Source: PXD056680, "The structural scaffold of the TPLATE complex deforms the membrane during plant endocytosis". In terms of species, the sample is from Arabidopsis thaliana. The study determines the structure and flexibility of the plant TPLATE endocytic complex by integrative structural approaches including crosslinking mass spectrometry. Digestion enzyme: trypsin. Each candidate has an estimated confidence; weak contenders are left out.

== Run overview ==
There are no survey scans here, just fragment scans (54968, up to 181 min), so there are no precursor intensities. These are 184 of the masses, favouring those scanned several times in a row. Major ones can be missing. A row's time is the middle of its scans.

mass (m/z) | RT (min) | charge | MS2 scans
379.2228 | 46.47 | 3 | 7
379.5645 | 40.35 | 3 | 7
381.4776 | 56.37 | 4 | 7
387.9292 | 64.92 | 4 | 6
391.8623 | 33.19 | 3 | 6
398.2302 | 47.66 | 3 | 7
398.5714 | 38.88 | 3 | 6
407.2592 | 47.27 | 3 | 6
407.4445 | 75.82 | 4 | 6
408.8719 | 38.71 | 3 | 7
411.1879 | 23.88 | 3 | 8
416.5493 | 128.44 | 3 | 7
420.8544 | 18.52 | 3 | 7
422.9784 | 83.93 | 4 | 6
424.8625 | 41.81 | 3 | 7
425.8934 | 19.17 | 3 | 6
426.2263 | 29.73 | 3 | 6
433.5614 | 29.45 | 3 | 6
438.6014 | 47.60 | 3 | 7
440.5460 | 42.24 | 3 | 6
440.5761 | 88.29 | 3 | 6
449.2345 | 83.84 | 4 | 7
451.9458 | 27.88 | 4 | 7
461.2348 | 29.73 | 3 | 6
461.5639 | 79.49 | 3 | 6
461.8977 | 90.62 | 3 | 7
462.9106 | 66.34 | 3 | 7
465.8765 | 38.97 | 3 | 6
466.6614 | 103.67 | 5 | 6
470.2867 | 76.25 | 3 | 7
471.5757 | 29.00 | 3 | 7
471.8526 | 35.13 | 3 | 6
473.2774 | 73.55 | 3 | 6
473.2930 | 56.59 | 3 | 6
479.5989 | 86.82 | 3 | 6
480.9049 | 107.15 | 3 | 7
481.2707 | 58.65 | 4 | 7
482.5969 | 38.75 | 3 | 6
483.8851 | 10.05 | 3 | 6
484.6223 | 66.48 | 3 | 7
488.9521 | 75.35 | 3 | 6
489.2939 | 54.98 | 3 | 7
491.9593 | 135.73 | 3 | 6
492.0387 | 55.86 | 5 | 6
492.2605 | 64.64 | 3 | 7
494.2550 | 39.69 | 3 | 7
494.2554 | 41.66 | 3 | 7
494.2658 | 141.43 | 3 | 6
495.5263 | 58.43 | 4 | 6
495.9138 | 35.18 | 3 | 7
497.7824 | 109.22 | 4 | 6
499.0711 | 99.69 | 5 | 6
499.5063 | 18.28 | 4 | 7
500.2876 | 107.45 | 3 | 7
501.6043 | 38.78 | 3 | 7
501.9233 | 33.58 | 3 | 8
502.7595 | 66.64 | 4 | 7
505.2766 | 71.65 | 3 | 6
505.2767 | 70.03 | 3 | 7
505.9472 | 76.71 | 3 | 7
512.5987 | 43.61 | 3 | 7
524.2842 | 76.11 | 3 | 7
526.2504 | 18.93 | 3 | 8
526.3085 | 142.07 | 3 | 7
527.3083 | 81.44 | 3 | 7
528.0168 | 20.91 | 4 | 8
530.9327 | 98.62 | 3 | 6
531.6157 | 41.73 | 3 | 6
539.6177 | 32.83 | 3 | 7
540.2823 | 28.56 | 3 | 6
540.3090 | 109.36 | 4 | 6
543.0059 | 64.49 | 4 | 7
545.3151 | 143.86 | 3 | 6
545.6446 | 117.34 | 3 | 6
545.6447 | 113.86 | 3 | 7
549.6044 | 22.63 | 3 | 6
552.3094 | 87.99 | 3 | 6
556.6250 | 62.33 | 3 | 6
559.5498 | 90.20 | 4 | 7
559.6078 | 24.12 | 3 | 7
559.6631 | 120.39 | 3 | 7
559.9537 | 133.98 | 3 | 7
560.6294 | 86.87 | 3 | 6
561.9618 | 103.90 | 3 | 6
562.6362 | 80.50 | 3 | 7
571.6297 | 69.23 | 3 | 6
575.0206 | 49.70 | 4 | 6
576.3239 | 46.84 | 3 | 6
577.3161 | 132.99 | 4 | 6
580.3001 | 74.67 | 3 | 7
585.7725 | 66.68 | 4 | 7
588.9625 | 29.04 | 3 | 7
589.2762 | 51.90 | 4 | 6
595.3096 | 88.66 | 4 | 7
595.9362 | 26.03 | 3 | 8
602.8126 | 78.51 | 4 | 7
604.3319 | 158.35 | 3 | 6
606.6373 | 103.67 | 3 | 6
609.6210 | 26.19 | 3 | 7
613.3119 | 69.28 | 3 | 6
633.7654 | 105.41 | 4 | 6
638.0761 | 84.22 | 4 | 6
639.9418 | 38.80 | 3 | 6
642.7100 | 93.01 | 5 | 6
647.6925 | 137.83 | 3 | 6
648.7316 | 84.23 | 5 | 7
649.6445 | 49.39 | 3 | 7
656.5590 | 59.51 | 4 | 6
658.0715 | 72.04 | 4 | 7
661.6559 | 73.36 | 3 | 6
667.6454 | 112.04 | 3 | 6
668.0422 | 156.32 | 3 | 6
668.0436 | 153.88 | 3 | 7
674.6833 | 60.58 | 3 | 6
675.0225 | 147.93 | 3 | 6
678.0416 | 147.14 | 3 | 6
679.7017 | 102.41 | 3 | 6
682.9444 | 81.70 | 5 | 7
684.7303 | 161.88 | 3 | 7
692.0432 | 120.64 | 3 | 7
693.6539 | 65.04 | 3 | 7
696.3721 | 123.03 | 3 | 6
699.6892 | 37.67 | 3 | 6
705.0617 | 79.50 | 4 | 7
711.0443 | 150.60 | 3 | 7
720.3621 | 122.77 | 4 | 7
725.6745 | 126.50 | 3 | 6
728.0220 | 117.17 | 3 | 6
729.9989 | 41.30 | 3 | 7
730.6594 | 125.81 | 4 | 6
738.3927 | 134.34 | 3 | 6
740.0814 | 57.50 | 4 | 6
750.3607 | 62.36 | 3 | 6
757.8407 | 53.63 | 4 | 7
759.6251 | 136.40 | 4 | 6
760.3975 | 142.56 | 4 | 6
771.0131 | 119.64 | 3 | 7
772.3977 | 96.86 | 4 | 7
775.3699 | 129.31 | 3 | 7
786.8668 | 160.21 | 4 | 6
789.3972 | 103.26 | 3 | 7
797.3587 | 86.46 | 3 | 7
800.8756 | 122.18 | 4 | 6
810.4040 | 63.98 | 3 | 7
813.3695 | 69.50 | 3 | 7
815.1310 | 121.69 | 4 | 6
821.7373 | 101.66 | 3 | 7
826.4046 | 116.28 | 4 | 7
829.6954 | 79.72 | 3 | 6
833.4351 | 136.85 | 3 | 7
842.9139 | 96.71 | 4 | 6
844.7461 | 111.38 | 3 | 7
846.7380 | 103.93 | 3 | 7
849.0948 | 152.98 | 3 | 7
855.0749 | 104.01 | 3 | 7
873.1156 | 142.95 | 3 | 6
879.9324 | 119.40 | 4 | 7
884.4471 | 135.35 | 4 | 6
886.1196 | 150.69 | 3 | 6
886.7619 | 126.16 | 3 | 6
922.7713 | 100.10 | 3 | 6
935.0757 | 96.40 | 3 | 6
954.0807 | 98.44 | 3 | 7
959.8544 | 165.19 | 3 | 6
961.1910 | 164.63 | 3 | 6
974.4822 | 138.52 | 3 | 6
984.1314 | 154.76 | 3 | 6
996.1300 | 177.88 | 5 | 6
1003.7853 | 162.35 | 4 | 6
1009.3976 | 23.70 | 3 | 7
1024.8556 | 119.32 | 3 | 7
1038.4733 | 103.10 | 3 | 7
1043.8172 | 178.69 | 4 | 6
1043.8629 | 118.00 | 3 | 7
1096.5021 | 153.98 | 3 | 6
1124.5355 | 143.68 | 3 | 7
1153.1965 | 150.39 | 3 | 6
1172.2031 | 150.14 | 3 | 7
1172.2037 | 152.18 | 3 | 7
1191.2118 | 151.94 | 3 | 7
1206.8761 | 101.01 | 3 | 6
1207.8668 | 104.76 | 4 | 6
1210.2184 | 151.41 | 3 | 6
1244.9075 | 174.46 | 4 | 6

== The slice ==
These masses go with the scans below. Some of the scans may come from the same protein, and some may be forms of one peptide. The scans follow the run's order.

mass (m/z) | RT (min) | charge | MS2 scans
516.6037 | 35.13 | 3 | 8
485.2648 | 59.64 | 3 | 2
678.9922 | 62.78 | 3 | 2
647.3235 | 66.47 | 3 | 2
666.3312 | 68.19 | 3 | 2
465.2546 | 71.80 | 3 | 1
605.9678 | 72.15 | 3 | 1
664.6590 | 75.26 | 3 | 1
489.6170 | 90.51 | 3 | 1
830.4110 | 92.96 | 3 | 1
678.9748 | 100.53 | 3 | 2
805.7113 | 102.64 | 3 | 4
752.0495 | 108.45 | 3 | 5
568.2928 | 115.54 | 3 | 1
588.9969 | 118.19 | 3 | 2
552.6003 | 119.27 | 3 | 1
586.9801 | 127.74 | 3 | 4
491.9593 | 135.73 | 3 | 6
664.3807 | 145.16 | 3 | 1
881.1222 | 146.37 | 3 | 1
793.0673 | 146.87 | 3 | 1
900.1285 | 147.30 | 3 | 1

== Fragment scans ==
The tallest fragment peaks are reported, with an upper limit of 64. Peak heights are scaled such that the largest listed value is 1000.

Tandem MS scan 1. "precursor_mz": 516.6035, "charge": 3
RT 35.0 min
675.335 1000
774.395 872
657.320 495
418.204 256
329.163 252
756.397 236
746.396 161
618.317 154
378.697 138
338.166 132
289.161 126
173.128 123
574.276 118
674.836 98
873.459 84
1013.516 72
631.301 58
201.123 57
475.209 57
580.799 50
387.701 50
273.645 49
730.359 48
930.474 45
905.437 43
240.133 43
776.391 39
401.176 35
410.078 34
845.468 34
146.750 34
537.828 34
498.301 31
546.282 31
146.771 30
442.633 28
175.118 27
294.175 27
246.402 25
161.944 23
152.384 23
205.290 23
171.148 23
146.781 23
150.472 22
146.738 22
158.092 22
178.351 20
Proposed peptides: {"RDFLNQVEEELR": 0.40}
Explained peaks: y1 175.12, y4 546.28, y4++ 273.65, y5 675.34, y5++ 338.17, b6 774.40, b6++ 387.70, b7 873.46, y1-NH3 158.09, y5-H2O 657.32, y5-H2O++ 329.16, y6-H2O 756.40, b6-H2O++ 378.70, a6 746.40

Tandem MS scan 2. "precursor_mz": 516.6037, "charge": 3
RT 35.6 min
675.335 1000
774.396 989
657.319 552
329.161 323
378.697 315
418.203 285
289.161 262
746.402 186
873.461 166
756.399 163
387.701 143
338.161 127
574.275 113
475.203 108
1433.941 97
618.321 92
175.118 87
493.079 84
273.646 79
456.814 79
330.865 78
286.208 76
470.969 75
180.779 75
Proposed peptides: {"RDFLNQVEEELR": 0.75}
Explained peaks: y1 175.12, y4++ 273.65, y5 675.34, b6 774.40, b6++ 387.70, b7 873.46, y5-H2O 657.32, y5-H2O++ 329.16, y6-H2O 756.40, b6-H2O++ 378.70, a6 746.40

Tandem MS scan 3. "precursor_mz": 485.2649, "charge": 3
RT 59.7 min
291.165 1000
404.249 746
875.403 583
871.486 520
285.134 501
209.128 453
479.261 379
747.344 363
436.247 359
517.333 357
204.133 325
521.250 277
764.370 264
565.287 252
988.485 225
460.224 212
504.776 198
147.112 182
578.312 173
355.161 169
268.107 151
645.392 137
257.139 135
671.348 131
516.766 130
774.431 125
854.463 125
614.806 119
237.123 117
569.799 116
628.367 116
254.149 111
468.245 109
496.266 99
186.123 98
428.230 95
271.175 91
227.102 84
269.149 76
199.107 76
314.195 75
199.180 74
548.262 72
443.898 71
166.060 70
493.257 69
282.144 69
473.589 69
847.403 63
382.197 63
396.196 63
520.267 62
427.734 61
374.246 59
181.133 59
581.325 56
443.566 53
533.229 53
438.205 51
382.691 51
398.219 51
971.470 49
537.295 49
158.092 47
Proposed peptides: {"[Carbamidomethyl]-QLFHPEQLISGK": 0.55}
Explained peaks: y1 147.11, y2 204.13, y3 291.17, y4 404.25, y5 517.33, y6 645.39, y7 774.43, y8 871.49, y8++ 436.25, y9++ 504.78, y10++ 578.31, y2-H2O 186.12, y6-NH3 628.37, y6-H2O++ 314.20, y8-NH3 854.46, y8-NH3++ 427.73, y9-NH3++ 496.27, y10-NH3++ 569.80, b2-NH3 282.14, b3-H2O 428.23, b4-H2O 565.29, b6-H2O++ 396.20, b7-H2O++ 460.22, b8-H2O++ 516.77, a1 158.09, a2 271.18, parent-H2O+++ 479.26, internal PE-CO 199.11, internal PE 227.10, internal FH-CO 257.14, internal FH 285.13, internal PEQ 355.16, internal LFH 398.22, internal PEQL 468.25, internal PEQLI 581.33

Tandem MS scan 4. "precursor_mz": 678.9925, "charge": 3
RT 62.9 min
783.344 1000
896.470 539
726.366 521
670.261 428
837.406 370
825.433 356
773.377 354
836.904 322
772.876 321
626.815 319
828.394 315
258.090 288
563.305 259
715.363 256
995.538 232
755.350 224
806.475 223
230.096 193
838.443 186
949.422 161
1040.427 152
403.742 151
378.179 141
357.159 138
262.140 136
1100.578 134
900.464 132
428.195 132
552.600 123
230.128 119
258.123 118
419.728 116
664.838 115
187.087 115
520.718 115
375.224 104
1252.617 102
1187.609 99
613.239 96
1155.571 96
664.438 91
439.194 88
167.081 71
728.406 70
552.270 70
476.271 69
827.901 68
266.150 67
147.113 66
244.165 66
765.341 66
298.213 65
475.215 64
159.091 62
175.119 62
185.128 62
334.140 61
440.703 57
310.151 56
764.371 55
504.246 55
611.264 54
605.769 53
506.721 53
Proposed peptides: unknown

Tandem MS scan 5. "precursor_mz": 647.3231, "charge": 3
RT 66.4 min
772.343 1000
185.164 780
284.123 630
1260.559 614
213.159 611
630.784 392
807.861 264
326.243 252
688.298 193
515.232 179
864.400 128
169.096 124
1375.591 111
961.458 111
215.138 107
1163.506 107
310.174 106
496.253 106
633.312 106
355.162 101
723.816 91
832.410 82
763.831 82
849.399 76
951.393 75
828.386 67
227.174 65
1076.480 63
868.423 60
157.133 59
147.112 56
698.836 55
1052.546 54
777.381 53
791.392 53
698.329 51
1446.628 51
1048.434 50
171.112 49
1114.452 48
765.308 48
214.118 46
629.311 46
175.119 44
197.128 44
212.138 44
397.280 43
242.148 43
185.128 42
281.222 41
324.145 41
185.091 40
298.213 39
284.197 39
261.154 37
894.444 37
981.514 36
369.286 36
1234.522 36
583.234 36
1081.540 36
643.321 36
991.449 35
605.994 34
Proposed peptides: {"VILAPADPSDEAQHWYK": 0.99}
Explained peaks: y1 147.11, y2 310.17, y3 496.25, y4 633.31, y6 832.41, y7 961.46, y8 1076.48, y9 1163.51, y10 1260.56, y10++ 630.78, y11 1375.59, y11++ 688.30, y12 1446.63, y12++ 723.82, y13++ 772.34, y14++ 807.86, y15++ 864.40, b2 213.16, b3 326.24, b4 397.28, y13-NH3++ 763.83, a2 185.16, a4 369.29, internal LA-CO 157.13, internal AP 169.10, internal PS 185.09, internal LA 185.13, internal IL 227.17, internal PAD 284.12, internal ILA 298.21, internal HW 324.15, internal APAD 355.16, internal PADPSD 583.23

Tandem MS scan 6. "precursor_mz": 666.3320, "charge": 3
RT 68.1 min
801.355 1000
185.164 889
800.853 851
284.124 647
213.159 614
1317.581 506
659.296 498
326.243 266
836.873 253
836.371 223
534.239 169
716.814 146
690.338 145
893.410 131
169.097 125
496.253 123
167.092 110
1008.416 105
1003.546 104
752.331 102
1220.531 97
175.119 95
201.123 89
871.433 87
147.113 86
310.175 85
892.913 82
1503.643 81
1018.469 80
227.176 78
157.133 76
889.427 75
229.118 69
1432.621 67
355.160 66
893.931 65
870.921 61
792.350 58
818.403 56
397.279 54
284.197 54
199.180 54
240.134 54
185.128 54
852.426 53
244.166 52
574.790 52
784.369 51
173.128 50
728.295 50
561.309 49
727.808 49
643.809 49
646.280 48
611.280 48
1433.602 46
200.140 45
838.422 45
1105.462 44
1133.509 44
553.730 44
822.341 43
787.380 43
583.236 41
Relative to scan 5, the neutral mass is about 57.03 Da heavier. Shared peaks include that scan's b2, b3, b4, y1, y2 and y3. Shifted by that mass: that scan's y4 to 690.34, y6 to 889.43, y7 to 1018.47, y8 to 1133.51, y9 to 1220.53.
Proposed peptides: {"VILAPADPSDEAQH[Carbamidomethyl]WYK": 0.90}
Explained peaks: y1 147.11, y2 310.18, y3 496.25, y4 690.34, y5 818.40, y6 889.43, y7 1018.47, y8 1133.51, y9 1220.53, y10 1317.58, y10++ 659.30, y11 1432.62, y11++ 716.81, y12 1503.64, y12++ 752.33, y13++ 800.85, y14++ 836.37, y15++ 892.91, b2 213.16, b3 326.24, b4 397.28, y5-NH3 801.36, y13-NH3++ 792.35, a2 185.16, internal LA-CO 157.13, internal AP 169.10, internal LA 185.13, internal IL-CO 199.18, internal IL 227.18, internal APA 240.13, internal PAD 284.12, internal APAD 355.16, internal PADPSD 583.24, y14++ 13C 836.87, y15++ 13C 893.41

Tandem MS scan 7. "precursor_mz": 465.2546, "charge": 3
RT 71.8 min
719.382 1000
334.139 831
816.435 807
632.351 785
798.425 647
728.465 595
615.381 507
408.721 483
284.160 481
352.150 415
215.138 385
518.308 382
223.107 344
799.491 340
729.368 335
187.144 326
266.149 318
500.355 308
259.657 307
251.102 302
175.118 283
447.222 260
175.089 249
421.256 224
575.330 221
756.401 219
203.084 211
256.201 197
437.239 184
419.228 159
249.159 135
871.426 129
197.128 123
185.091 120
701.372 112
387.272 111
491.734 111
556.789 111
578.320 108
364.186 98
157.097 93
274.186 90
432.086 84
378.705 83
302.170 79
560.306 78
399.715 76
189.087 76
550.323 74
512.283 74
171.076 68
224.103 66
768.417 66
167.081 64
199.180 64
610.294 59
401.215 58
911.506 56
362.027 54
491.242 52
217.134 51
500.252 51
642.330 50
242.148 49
Proposed peptides: {"ITSYLPSGGPFVR": 0.99}
Explained peaks: y1 175.12, y2 274.19, y3 421.26, y4 518.31, y4++ 259.66, y5 575.33, y6 632.35, y7 719.38, y8 816.44, y8++ 408.72, b2 215.14, b3 302.17, b5 578.32, y7-H2O 701.37, y8-H2O 798.43, y8-H2O++ 399.72, y9-H2O 911.51, b2-H2O 197.13, b3-H2O 284.16, b4-H2O 447.22, b5-H2O 560.31, a2 187.14, a5 550.32, internal PS-CO 157.10, internal PS-H2O 167.08, internal TS-H2O 171.08, internal PS 185.09, internal TS 189.09, internal SY-CO 223.11, internal SY 251.10, internal TSY-H2O 334.14, internal TSY 352.15, internal SYL 364.19, internal GPFV 401.22

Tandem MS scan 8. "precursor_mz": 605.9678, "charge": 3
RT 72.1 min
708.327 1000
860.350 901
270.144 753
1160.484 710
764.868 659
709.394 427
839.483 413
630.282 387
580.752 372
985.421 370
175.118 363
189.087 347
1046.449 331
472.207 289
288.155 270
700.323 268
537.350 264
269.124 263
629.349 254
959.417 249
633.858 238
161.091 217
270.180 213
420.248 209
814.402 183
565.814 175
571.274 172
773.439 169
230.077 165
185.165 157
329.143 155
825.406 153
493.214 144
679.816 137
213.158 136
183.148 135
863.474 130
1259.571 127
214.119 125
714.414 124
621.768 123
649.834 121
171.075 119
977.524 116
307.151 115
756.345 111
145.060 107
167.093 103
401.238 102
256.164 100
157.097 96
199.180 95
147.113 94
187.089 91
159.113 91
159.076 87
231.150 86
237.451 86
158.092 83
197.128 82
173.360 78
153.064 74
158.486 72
Proposed peptides: {"TSVLGVVNSVC[Carbamidomethyl]EVC[Carbamidomethyl]HR": 0.99}
Explained peaks: y1 175.12, y3 472.21, y4 571.27, y5 700.32, y6 860.35, y7 959.42, y8 1046.45, y9 1160.48, y9++ 580.75, y10++ 630.28, y11++ 679.82, y12++ 708.33, y13++ 764.87, y14++ 814.40, b2 189.09, b3 288.16, b4 401.24, y1-NH3 158.09, y10-NH3++ 621.77, b2-H2O 171.08, b3-H2O 270.14, a2 161.09, internal GV 157.10, internal VL-CO 185.17, internal VL 213.16, internal VN 214.12, internal GVV 256.16, internal VLG 270.18

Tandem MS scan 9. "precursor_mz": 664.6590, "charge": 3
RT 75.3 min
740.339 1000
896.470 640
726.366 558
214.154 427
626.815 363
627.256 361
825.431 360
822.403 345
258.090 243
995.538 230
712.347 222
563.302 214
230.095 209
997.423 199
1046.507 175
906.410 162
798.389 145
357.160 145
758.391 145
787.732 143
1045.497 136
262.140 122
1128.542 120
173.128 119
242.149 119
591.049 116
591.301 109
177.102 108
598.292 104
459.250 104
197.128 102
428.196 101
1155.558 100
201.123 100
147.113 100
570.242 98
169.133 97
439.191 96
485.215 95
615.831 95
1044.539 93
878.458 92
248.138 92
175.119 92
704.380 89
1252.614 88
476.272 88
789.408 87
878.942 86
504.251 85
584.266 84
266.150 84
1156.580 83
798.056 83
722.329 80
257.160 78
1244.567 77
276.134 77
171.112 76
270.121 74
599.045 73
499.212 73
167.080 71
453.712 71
Proposed peptides: {"TAHEMGIPC[Carbamidomethyl]VAVYSTIDK": 0.99}
Explained peaks: y1 147.11, y2 262.14, y4 476.27, y5 563.30, y6 726.37, y7 825.43, y8 896.47, y9 995.54, y10 1155.56, y11 1252.61, y11++ 626.82, b4 439.19, b6 627.26, b7 740.34, b9 997.42, b9++ 499.21, b11++ 584.27, y4-NH3 459.25, y8-H2O 878.46, b7-H2O 722.33, a7 712.35, internal GI 171.11, internal PC[Carbamidomethyl]-CO 230.10, internal PC[Carbamidomethyl] 258.09, internal PC[Carbamidomethyl]V 357.16, internal GIPC[Carbamidomethyl] 428.20

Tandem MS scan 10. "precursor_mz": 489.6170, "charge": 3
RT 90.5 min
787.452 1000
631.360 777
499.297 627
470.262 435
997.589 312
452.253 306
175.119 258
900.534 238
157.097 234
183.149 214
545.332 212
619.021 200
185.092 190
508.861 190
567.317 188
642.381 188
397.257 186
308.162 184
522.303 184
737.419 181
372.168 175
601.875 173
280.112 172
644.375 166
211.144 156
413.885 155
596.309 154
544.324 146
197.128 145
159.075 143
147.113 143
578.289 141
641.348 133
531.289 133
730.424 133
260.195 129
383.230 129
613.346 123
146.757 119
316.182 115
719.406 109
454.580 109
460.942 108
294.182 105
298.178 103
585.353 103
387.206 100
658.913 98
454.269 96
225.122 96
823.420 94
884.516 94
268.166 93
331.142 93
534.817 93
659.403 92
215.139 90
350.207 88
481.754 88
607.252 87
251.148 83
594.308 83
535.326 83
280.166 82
Proposed peptides: {"SPLTAPLGVSFHLK": 0.98}
Explained peaks: y1 147.11, y2 260.20, y3 397.26, y4 544.32, y5 631.36, y5++ 316.18, y6 730.42, y7 787.45, y8 900.53, y9 997.59, y9++ 499.30, y10++ 534.82, b2 185.09, b3 298.18, b5 470.26, b6 567.32, b8 737.42, y5-H2O 613.35, b3-H2O 280.17, b5-H2O 452.25, b8-H2O 719.41, a2 157.10, internal PL-CO 183.15, internal LT-H2O 197.13, internal PL 211.14, internal LT 215.14, internal PLG 268.17, internal SFH 372.17, internal PLTA 383.23, internal PLGVS 454.27

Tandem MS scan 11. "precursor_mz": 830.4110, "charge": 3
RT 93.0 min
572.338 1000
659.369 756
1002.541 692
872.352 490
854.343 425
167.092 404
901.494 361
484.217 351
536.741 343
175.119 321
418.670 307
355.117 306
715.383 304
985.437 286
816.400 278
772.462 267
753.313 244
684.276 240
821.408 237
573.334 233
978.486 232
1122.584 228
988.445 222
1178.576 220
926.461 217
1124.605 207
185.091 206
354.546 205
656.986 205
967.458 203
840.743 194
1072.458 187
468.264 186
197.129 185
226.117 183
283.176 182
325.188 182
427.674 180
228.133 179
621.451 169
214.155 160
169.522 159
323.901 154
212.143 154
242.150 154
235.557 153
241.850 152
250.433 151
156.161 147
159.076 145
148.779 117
Proposed peptides: {"H[Carbamidomethyl]C[Carbamidomethyl]ESLSTLSSTNLTEISPGLSAK": 0.30, "[Carbamidomethyl]-HC[Carbamidomethyl]ESLSTLSSTNLTEISPGLSAK": 0.05}
The peaks do not settle the modification site.
Explained peaks (best match): y6 572.34, y7 659.37, y9 901.49, y10 1002.54, b2 355.12, b5 684.28, b7 872.35, b8 985.44, b9 1072.46, b9++ 536.74, b7-H2O 854.34, b7-H2O++ 427.67, b8-H2O++ 484.22, a1 167.09, internal SA 159.08, internal SP 185.09, internal NL 228.13

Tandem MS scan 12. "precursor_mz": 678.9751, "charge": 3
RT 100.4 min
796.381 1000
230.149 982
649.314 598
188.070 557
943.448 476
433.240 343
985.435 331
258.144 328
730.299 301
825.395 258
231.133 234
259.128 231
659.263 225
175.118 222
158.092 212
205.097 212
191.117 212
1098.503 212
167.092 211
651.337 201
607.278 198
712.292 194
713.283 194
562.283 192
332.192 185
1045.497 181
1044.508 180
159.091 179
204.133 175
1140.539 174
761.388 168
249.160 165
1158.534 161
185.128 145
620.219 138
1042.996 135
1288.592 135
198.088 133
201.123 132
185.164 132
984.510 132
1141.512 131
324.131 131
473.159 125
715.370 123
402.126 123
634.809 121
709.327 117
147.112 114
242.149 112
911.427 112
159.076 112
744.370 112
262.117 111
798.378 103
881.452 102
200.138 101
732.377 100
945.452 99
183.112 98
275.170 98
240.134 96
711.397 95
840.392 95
Proposed peptides: {"[Carbamidomethyl]-TVGGGDDAFNTFFSETGAGK": 0.50, "TVGGGD[Carbamidomethyl]DAFNTFFSETGAGK": 0.10, "TVGGGDD[Carbamidomethyl]AFNTFFSETGAGK": 0.10}
The peaks do not settle the modification site.
Explained peaks (best match): y1 147.11, y2 204.13, y3 275.17, y4 332.19, y5 433.24, y6 562.28, y7 649.31, y8 796.38, y9 943.45, y10 1044.51, y11 1158.53, b1 159.08, b2 258.14, b7 659.26, b8 730.30, y11-H2O 1140.54, y11-NH3 1141.51, y12-NH3 1288.59, b2-H2O 240.13, b8-H2O 712.29, a2 230.15, internal FN 262.12

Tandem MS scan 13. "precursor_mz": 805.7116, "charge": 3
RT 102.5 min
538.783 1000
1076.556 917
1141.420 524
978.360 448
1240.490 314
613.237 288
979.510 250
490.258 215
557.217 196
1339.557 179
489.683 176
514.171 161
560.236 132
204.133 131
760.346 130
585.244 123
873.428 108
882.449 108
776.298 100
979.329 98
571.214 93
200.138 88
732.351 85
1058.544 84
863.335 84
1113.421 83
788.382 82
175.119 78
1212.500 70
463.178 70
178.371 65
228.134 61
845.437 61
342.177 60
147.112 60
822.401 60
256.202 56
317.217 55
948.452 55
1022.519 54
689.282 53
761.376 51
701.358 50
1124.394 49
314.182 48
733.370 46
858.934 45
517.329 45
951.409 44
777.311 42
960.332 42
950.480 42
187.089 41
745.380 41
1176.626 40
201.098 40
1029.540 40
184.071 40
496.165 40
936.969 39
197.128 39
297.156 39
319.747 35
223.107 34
Proposed peptides: {"[Carbamyl]-MDSHVYSDYVVPPSYDSLLGK": 0.80}
Explained peaks: y1 147.11, y2 204.13, y3 317.22, y5 517.33, y8 882.45, y9 979.51, y9++ 490.26, y10 1076.56, y10++ 538.78, b4 514.17, b5 613.24, b6 776.30, b7 863.34, b8 978.36, b8++ 489.68, b9 1141.42, b9++ 571.21, b10 1240.49, b11 1339.56, y10-H2O 1058.54, a5 585.24, a9 1113.42, a10 1212.50, internal VP 197.13, internal PSYD 463.18, internal PPSYD 560.24

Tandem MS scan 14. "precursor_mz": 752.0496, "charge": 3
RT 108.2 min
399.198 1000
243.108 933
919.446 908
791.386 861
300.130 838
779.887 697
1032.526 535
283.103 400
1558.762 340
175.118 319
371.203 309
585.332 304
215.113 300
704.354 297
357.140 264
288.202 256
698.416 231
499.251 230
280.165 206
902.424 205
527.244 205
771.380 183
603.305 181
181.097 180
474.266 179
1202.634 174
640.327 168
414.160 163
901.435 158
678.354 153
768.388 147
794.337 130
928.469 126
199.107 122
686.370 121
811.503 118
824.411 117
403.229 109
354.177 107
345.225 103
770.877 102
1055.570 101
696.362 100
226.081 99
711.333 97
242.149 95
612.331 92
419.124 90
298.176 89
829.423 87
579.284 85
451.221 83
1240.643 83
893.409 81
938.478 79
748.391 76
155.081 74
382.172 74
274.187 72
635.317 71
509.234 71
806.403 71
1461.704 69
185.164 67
Proposed peptides: {"[Carbamidomethyl]-NAGVPTVPGSDGLLQSTEEAVR": 0.60}
Explained peaks: y1 175.12, y2 274.19, y3 345.23, y4 474.27, y5 603.31, y6 704.35, y7 791.39, y8 919.45, y9 1032.53, y11 1202.63, y14 1461.70, y15 1558.76, y15++ 779.89, y16++ 829.42, y18++ 928.47, b2 243.11, b3 300.13, b4 399.20, b7 696.36, y8-H2O 901.44, y8-NH3 902.42, y8-H2O++ 451.22, y15-H2O++ 770.88, y15-NH3++ 771.38, b2-NH3 226.08, b3-NH3 283.10, b4-NH3 382.17, b6-H2O 579.28, b7-H2O 678.35, a2 215.11, a4 371.20, internal PG 155.08, internal PT-H2O 181.10, internal PT 199.11, internal LQ 242.15, internal VPT-H2O 280.17, internal VPT 298.18, internal PGSD 357.14, internal PGSDG 414.16, internal PGSDGL 527.24

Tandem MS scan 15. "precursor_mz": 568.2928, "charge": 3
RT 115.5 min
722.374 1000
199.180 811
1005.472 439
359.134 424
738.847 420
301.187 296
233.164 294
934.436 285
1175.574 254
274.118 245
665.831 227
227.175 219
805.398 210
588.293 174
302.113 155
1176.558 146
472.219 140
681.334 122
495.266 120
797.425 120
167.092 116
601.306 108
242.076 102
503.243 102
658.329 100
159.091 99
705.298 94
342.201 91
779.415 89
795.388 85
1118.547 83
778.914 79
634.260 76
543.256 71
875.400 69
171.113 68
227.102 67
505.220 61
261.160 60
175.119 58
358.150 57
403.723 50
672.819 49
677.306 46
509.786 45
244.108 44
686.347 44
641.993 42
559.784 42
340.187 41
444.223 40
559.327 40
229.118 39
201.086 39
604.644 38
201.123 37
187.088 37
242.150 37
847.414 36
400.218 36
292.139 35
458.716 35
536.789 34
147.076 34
Proposed peptides: {"LIDWGLAEFYH[Carbamidomethyl]PGK": 0.75}
Explained peaks: y3 301.19, y4 495.27, y5 658.33, y6 805.40, y7 934.44, y8 1005.47, y8++ 503.24, y9++ 559.78, y10 1175.57, y10++ 588.29, y11++ 681.33, y12++ 738.85, y13++ 795.39, b2 227.18, b3 342.20, y7-H2O++ 458.72, y11-NH3++ 672.82, a2 199.18, internal GL 171.11, internal AE 201.09, internal ID-CO 201.12, internal ID 229.12, internal GLA 242.15, internal WG 244.11, internal DW-CO 274.12, internal H[Carbamidomethyl]P 292.14, internal DW 302.11, internal YH[Carbamidomethyl] 358.15, internal DWG 359.13, internal IDWG 472.22, internal FYH[Carbamidomethyl] 505.22, internal EFYH[Carbamidomethyl] 634.26, Imm-W 159.09

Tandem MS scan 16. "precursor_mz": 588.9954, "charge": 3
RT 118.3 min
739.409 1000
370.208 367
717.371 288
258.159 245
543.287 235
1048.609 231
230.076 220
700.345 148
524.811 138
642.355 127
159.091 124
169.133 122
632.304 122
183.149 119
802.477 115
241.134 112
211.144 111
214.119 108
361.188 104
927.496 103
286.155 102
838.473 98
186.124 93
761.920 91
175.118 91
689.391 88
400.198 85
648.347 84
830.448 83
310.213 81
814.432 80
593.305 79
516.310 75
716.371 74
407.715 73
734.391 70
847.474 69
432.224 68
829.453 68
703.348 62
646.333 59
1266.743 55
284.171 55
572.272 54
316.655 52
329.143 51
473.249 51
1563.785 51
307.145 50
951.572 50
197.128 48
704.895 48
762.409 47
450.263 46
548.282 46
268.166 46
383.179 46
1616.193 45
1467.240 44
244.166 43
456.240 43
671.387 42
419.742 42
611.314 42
Proposed peptides: {"WVNVFAPIVPVASTHK": 0.90}
Explained peaks: y2 284.17, y5 543.29, y6 642.36, y7 739.41, y7++ 370.21, y8 838.47, y8++ 419.74, y9 951.57, y10 1048.61, y10++ 524.81, b2 286.16, b3 400.20, b5 646.33, b6 717.37, b7 814.43, b8 927.50, b6-NH3 700.35, a2 258.16, internal VP-CO 169.13, internal PI-CO 183.15, internal VN-CO 186.12, internal VP 197.13, internal PI 211.14, internal VN 214.12, internal PVA 268.17, internal PIV 310.21, internal NVF 361.19, internal NVFA 432.22, internal PVASTH 593.31, Imm-W 159.09

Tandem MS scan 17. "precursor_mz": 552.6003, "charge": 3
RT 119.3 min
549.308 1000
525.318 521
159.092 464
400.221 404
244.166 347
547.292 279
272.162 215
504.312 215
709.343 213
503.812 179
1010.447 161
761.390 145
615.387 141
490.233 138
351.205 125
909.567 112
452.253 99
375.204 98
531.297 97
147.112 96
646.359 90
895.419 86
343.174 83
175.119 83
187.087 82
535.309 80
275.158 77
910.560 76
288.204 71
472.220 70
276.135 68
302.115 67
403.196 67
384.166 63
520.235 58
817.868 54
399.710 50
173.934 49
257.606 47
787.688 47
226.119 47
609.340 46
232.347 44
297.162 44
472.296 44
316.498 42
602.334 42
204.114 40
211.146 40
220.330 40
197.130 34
Proposed peptides: {"[Carbamidomethyl]-TIQFVDWC[Carbamidomethyl]PTGFK": 0.75}
Explained peaks: y1 147.11, y3 351.21, y4 452.25, y5 549.31, y5++ 275.16, y6 709.34, y7 895.42, y8 1010.45, b2 272.16, b3 400.22, b4 547.29, b5 646.36, b6 761.39, y5-H2O 531.30, a2 244.17, internal QF 276.14, internal DW 302.12, internal QFV 375.20, internal QFVD 490.23, Imm-W 159.09

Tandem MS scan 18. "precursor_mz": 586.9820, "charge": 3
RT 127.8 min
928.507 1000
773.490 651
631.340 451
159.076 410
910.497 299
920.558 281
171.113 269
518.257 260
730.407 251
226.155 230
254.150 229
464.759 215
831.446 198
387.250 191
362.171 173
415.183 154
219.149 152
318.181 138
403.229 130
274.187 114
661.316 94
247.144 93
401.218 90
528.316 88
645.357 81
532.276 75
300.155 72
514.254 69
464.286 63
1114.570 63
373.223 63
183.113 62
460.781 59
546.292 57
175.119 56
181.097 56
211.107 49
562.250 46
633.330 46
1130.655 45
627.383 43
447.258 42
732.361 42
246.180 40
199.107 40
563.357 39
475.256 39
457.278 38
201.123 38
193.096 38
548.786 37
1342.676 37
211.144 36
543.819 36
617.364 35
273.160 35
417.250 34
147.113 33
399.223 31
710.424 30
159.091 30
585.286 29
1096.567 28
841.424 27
Proposed peptides: {"AVFVDLE[Carbamidomethyl]PTVIDEVR": 0.90}
Explained peaks: y1 175.12, y2 274.19, y3 403.23, y4 518.26, y5 631.34, y6 730.41, y8 928.51, y8++ 464.76, y9 1114.57, y11 1342.68, b2 171.11, b3 318.18, b4 417.25, b5 532.28, b6 645.36, y8-H2O 910.50, y9-H2O 1096.57, y9-H2O++ 548.79, a6 617.36, internal PT-H2O 181.10, internal TV-H2O 183.11, internal PT 199.11, internal TV 201.12, internal VF-CO 219.15, internal VF 247.14, internal LE[Carbamidomethyl] 300.16, internal FVD 362.17, internal DLE[Carbamidomethyl] 415.18, internal FVDL 475.26, internal VDLE[Carbamidomethyl] 514.25

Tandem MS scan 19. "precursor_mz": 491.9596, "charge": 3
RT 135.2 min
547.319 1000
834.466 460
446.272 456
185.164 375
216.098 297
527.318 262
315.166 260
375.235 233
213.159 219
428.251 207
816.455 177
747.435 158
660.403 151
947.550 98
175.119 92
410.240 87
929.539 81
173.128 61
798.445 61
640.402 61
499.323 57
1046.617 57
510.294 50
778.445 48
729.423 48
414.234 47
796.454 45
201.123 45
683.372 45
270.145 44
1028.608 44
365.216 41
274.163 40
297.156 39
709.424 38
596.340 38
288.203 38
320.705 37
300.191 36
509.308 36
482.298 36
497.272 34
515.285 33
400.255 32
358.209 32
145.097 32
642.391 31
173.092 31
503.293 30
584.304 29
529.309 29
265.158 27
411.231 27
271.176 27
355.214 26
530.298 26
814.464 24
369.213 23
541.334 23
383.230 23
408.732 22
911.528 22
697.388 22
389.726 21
Proposed peptides: {"LVSQVISSLTASLR": 0.99}
Explained peaks: y1 175.12, y2 288.20, y3 375.24, y4 446.27, y5 547.32, y5++ 274.16, y6 660.40, y7 747.44, y8 834.47, y9 947.55, y10 1046.62, b2 213.16, b3 300.19, b4 428.25, b5 527.32, b6 640.40, b8 814.46, y2-NH3 271.18, y3-NH3 358.21, y5-H2O 529.31, y5-NH3 530.30, y5-H2O++ 265.16, y6-H2O 642.39, y7-H2O 729.42, y7-H2O++ 365.22, y8-H2O 816.46, y8-H2O++ 408.73, y9-H2O 929.54, b4-H2O 410.24, b5-H2O 509.31, b5-NH3 510.29, b7-H2O 709.42, b8-H2O 796.45, a2 185.16, a4 400.26, a5 499.32, internal TA-CO 145.10, internal TA 173.09, internal IS-CO 173.13, internal IS 201.12, internal SQ 216.10, internal VSQ-H2O 297.16, internal VSQ 315.17, internal VSQV 414.23

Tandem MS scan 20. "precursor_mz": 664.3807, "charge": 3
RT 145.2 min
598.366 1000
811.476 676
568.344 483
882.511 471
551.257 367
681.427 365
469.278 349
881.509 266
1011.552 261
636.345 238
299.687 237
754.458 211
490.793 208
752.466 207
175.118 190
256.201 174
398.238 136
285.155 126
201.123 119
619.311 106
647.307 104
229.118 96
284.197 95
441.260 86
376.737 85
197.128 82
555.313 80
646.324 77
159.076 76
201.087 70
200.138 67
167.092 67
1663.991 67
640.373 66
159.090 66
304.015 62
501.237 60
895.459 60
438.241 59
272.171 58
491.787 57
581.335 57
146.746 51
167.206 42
Proposed peptides: {"[Carbamidomethyl]-LINAVIAEVEAGGVPALAAR": 0.70}
Explained peaks: y1 175.12, y6 598.37, y6++ 299.69, y8 754.46, y9 811.48, y10 882.51, y11 1011.55, b2 284.20, b3 398.24, b4 469.28, b5 568.34, b6 681.43, b7 752.47, b8 881.51, y6-NH3 581.34, a2 256.20, internal VP 197.13, internal AE 201.09, internal EV-CO 201.12, internal EV 229.12, internal NAV 285.16

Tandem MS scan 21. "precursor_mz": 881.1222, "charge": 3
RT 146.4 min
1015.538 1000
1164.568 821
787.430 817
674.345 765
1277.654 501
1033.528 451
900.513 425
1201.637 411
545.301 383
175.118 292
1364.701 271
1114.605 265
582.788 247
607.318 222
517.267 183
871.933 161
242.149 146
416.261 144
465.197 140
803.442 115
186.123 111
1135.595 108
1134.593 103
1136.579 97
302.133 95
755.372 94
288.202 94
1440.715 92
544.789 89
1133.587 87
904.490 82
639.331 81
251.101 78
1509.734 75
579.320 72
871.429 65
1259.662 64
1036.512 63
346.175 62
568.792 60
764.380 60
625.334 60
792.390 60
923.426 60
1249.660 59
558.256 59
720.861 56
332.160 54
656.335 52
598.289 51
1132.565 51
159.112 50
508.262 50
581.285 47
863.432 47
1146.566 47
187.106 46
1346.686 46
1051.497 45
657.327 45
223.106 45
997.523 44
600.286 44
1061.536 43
Proposed peptides: {"IQVEHPVTEMIYSVDLIEEQIR": 0.99}
Explained peaks: y1 175.12, y2 288.20, y3 416.26, y4 545.30, y5 674.35, y6 787.43, y7 900.51, y8 1015.54, y9 1114.61, y10 1201.64, y11 1364.70, b2 242.15, b5 607.32, b7 803.44, b8 904.49, b9 1033.53, b9++ 517.27, b10 1164.57, b10++ 582.79, b11 1277.65, b11++ 639.33, b12 1440.72, b12++ 720.86, b13++ 764.38, b15++ 871.43, y5-H2O 656.34, y8-H2O 997.52, y11-H2O 1346.69, b9-H2O++ 508.26, b10-H2O 1146.57, b13-H2O 1509.73, b13-H2O++ 755.37, a5 579.32, a10 1136.58, a11 1249.66, internal SV-CO 159.11, internal SV 187.11, internal YS-CO 223.11, internal YS 251.10, internal SVD 302.13, internal YSVD 465.20, internal PVTEM 558.26

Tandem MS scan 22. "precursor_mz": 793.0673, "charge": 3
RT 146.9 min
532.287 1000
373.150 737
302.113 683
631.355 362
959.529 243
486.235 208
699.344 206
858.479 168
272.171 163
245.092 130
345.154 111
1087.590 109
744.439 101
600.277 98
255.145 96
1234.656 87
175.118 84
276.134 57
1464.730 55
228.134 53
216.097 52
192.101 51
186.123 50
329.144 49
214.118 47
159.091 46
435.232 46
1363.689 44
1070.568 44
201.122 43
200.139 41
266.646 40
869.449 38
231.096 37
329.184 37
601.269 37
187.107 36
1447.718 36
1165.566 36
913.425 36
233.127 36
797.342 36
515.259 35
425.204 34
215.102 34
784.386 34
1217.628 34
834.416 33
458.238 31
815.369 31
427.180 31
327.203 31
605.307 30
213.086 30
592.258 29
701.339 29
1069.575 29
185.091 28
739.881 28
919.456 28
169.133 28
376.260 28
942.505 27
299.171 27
Proposed peptides: {"FD[Dehydrated]GALNVDVTEFQTNLVPYPR": 0.90}
Explained peaks: y1 175.12, y2 272.17, y3 435.23, y4 532.29, y4++ 266.65, y5 631.36, y6 744.44, y7 858.48, y8 959.53, y9 1087.59, y10 1234.66, y11 1363.69, b2 245.09, b3 302.11, b4 373.15, b5 486.24, b6 600.28, b7 699.34, y2-NH3 255.15, y4-NH3 515.26, y8-NH3 942.51, y9-H2O 1069.58, y9-NH3 1070.57, y10-NH3 1217.63, y12-NH3 1447.72, b8-NH3 797.34, a4 345.15, a5 458.24, internal NV-CO 186.12, internal VD-CO 187.11, internal LN-CO 200.14, internal VT 201.12, internal TE-H2O 213.09, internal NV 214.12, internal VD 215.10, internal TN 216.10, internal LN 228.13, internal TE 231.10, internal FQ 276.13, internal ALN 299.17, internal LNV 327.20, internal NVD 329.14, internal TNL 329.18

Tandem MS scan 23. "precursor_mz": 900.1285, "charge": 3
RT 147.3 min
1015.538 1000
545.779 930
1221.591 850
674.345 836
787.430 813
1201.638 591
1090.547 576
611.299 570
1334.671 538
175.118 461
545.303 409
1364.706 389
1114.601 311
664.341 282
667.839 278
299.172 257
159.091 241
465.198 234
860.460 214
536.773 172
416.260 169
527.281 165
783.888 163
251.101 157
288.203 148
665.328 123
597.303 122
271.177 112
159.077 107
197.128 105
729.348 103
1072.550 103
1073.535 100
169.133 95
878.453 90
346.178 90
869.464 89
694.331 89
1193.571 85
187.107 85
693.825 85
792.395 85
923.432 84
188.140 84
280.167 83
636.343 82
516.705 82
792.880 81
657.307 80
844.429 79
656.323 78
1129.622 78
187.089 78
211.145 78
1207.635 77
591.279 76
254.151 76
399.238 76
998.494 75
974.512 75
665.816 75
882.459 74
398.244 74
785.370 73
Against scan 21, the neutral mass is about 57.02 Da heavier. Shared peaks include that scan's y3, y4, y5, y6, y8, y9, y10 and y11. Moved by the same mass, divided by the ion's charge: that scan's b2 to 299.17, b5 to 664.34, b7 to 860.46, b9 to 1090.55, b9++ to 545.78.
Proposed peptides: {"[Carbamidomethyl]-IQVEHPVTEMIYSVDLIEEQIR": 0.65}
Explained peaks: y1 175.12, y2 288.20, y3 416.26, y4 545.30, y5 674.35, y6 787.43, y8 1015.54, y9 1114.60, y10 1201.64, y11 1364.71, b2 299.17, b4 527.28, b5 664.34, b7 860.46, b9 1090.55, b9++ 545.78, b10 1221.59, b10++ 611.30, b11 1334.67, b11++ 667.84, b13++ 792.88, y3-NH3 399.24, b9-H2O++ 536.77, b13-H2O++ 783.89, a2 271.18, a5 636.34, internal PV-CO 169.13, internal SV 187.11, internal PV 197.13, internal YS 251.10, internal YSVD 465.20

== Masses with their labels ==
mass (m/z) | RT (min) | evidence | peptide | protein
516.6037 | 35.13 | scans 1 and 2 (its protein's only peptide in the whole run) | RDFLNQVEEELR (uncertain) | Reverse transcriptase zinc-binding domain-containing protein (A0A178UR29), if the peptide is right (rests on one peptide)
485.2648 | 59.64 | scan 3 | [Carbamidomethyl]-QLFHPEQLISGK (uncertain) | TUBA2 (or a close relative), if the peptide is right
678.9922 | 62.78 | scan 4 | unknown | -
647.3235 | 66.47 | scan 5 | VILAPADPSDEAQHWYK | EULS3
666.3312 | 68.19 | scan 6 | VILAPADPSDEAQH[Carbamidomethyl]WYK | EULS3
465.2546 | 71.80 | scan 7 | ITSYLPSGGPFVR | CAC2
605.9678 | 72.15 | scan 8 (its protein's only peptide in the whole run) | TSVLGVVNSVC[Carbamidomethyl]EVC[Carbamidomethyl]HR | Cysteine/Histidine-rich C1 domain family protein (Q9SYI8) (rests on one peptide)
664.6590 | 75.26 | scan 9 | TAHEMGIPC[Carbamidomethyl]VAVYSTIDK | CAC2
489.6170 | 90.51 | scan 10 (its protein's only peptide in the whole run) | SPLTAPLGVSFHLK | hypothetical protein (A0A7G2EA59) (rests on one peptide)
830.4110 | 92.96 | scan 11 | H[Carbamidomethyl]C[Carbamidomethyl]ESLSTLSSTNLTEISPGLSAK (only a guess) | HDG6, if the peptide is right
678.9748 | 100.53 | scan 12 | [Carbamidomethyl]-TVGGGDDAFNTFFSETGAGK (only a guess) | TUBA2 (or a close relative), if the peptide is right
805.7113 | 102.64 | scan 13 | [Carbamyl]-MDSHVYSDYVVPPSYDSLLGK (uncertain) | CAC2, if the peptide is right
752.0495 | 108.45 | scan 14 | [Carbamidomethyl]-NAGVPTVPGSDGLLQSTEEAVR (uncertain) | CAC2, if the peptide is right
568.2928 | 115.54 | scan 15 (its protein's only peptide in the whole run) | LIDWGLAEFYH[Carbamidomethyl]PGK (uncertain) | CKA2 (or a close relative), if the peptide is right (rests on one peptide)
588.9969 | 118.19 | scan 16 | WVNVFAPIVPVASTHK | HDG6
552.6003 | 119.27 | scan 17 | [Carbamidomethyl]-TIQFVDWC[Carbamidomethyl]PTGFK (uncertain) | TUBA2 (or a close relative), if the peptide is right
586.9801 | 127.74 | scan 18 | AVFVDLE[Carbamidomethyl]PTVIDEVR | TUBA2 (or a close relative)
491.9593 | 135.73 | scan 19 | LVSQVISSLTASLR | TUBA2 (or a close relative)
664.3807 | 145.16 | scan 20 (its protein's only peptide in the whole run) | [Carbamidomethyl]-LINAVIAEVEAGGVPALAAR (uncertain) | hypothetical protein (A0A7G2DXR5), if the peptide is right (rests on one peptide)
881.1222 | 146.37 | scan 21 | IQVEHPVTEMIYSVDLIEEQIR | CAC2
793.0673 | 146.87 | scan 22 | FD[Dehydrated]GALNVDVTEFQTNLVPYPR | TUBA2 (or a close relative)
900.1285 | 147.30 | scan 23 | [Carbamidomethyl]-IQVEHPVTEMIYSVDLIEEQIR (uncertain) | CAC2, if the peptide is right

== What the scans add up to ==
- Scans 7, 9 and 21: 3 peptides of Biotin carboxylase, chloroplastic (CAC2, O04983). These scans cover residues 92-109, 365-386 and 427-439 of its 537 residues. Scans 13, 14 and 23 may belong here too.
- Scans 18, 19 and 22: 3 peptides of Tubulin alpha-2 chain (TUBA2, B9DGT7). These scans cover residues 65-79 and 230-264 of its 450 residues. Each could also come from a close relative. Scans 3, 12 and 17 may belong here too.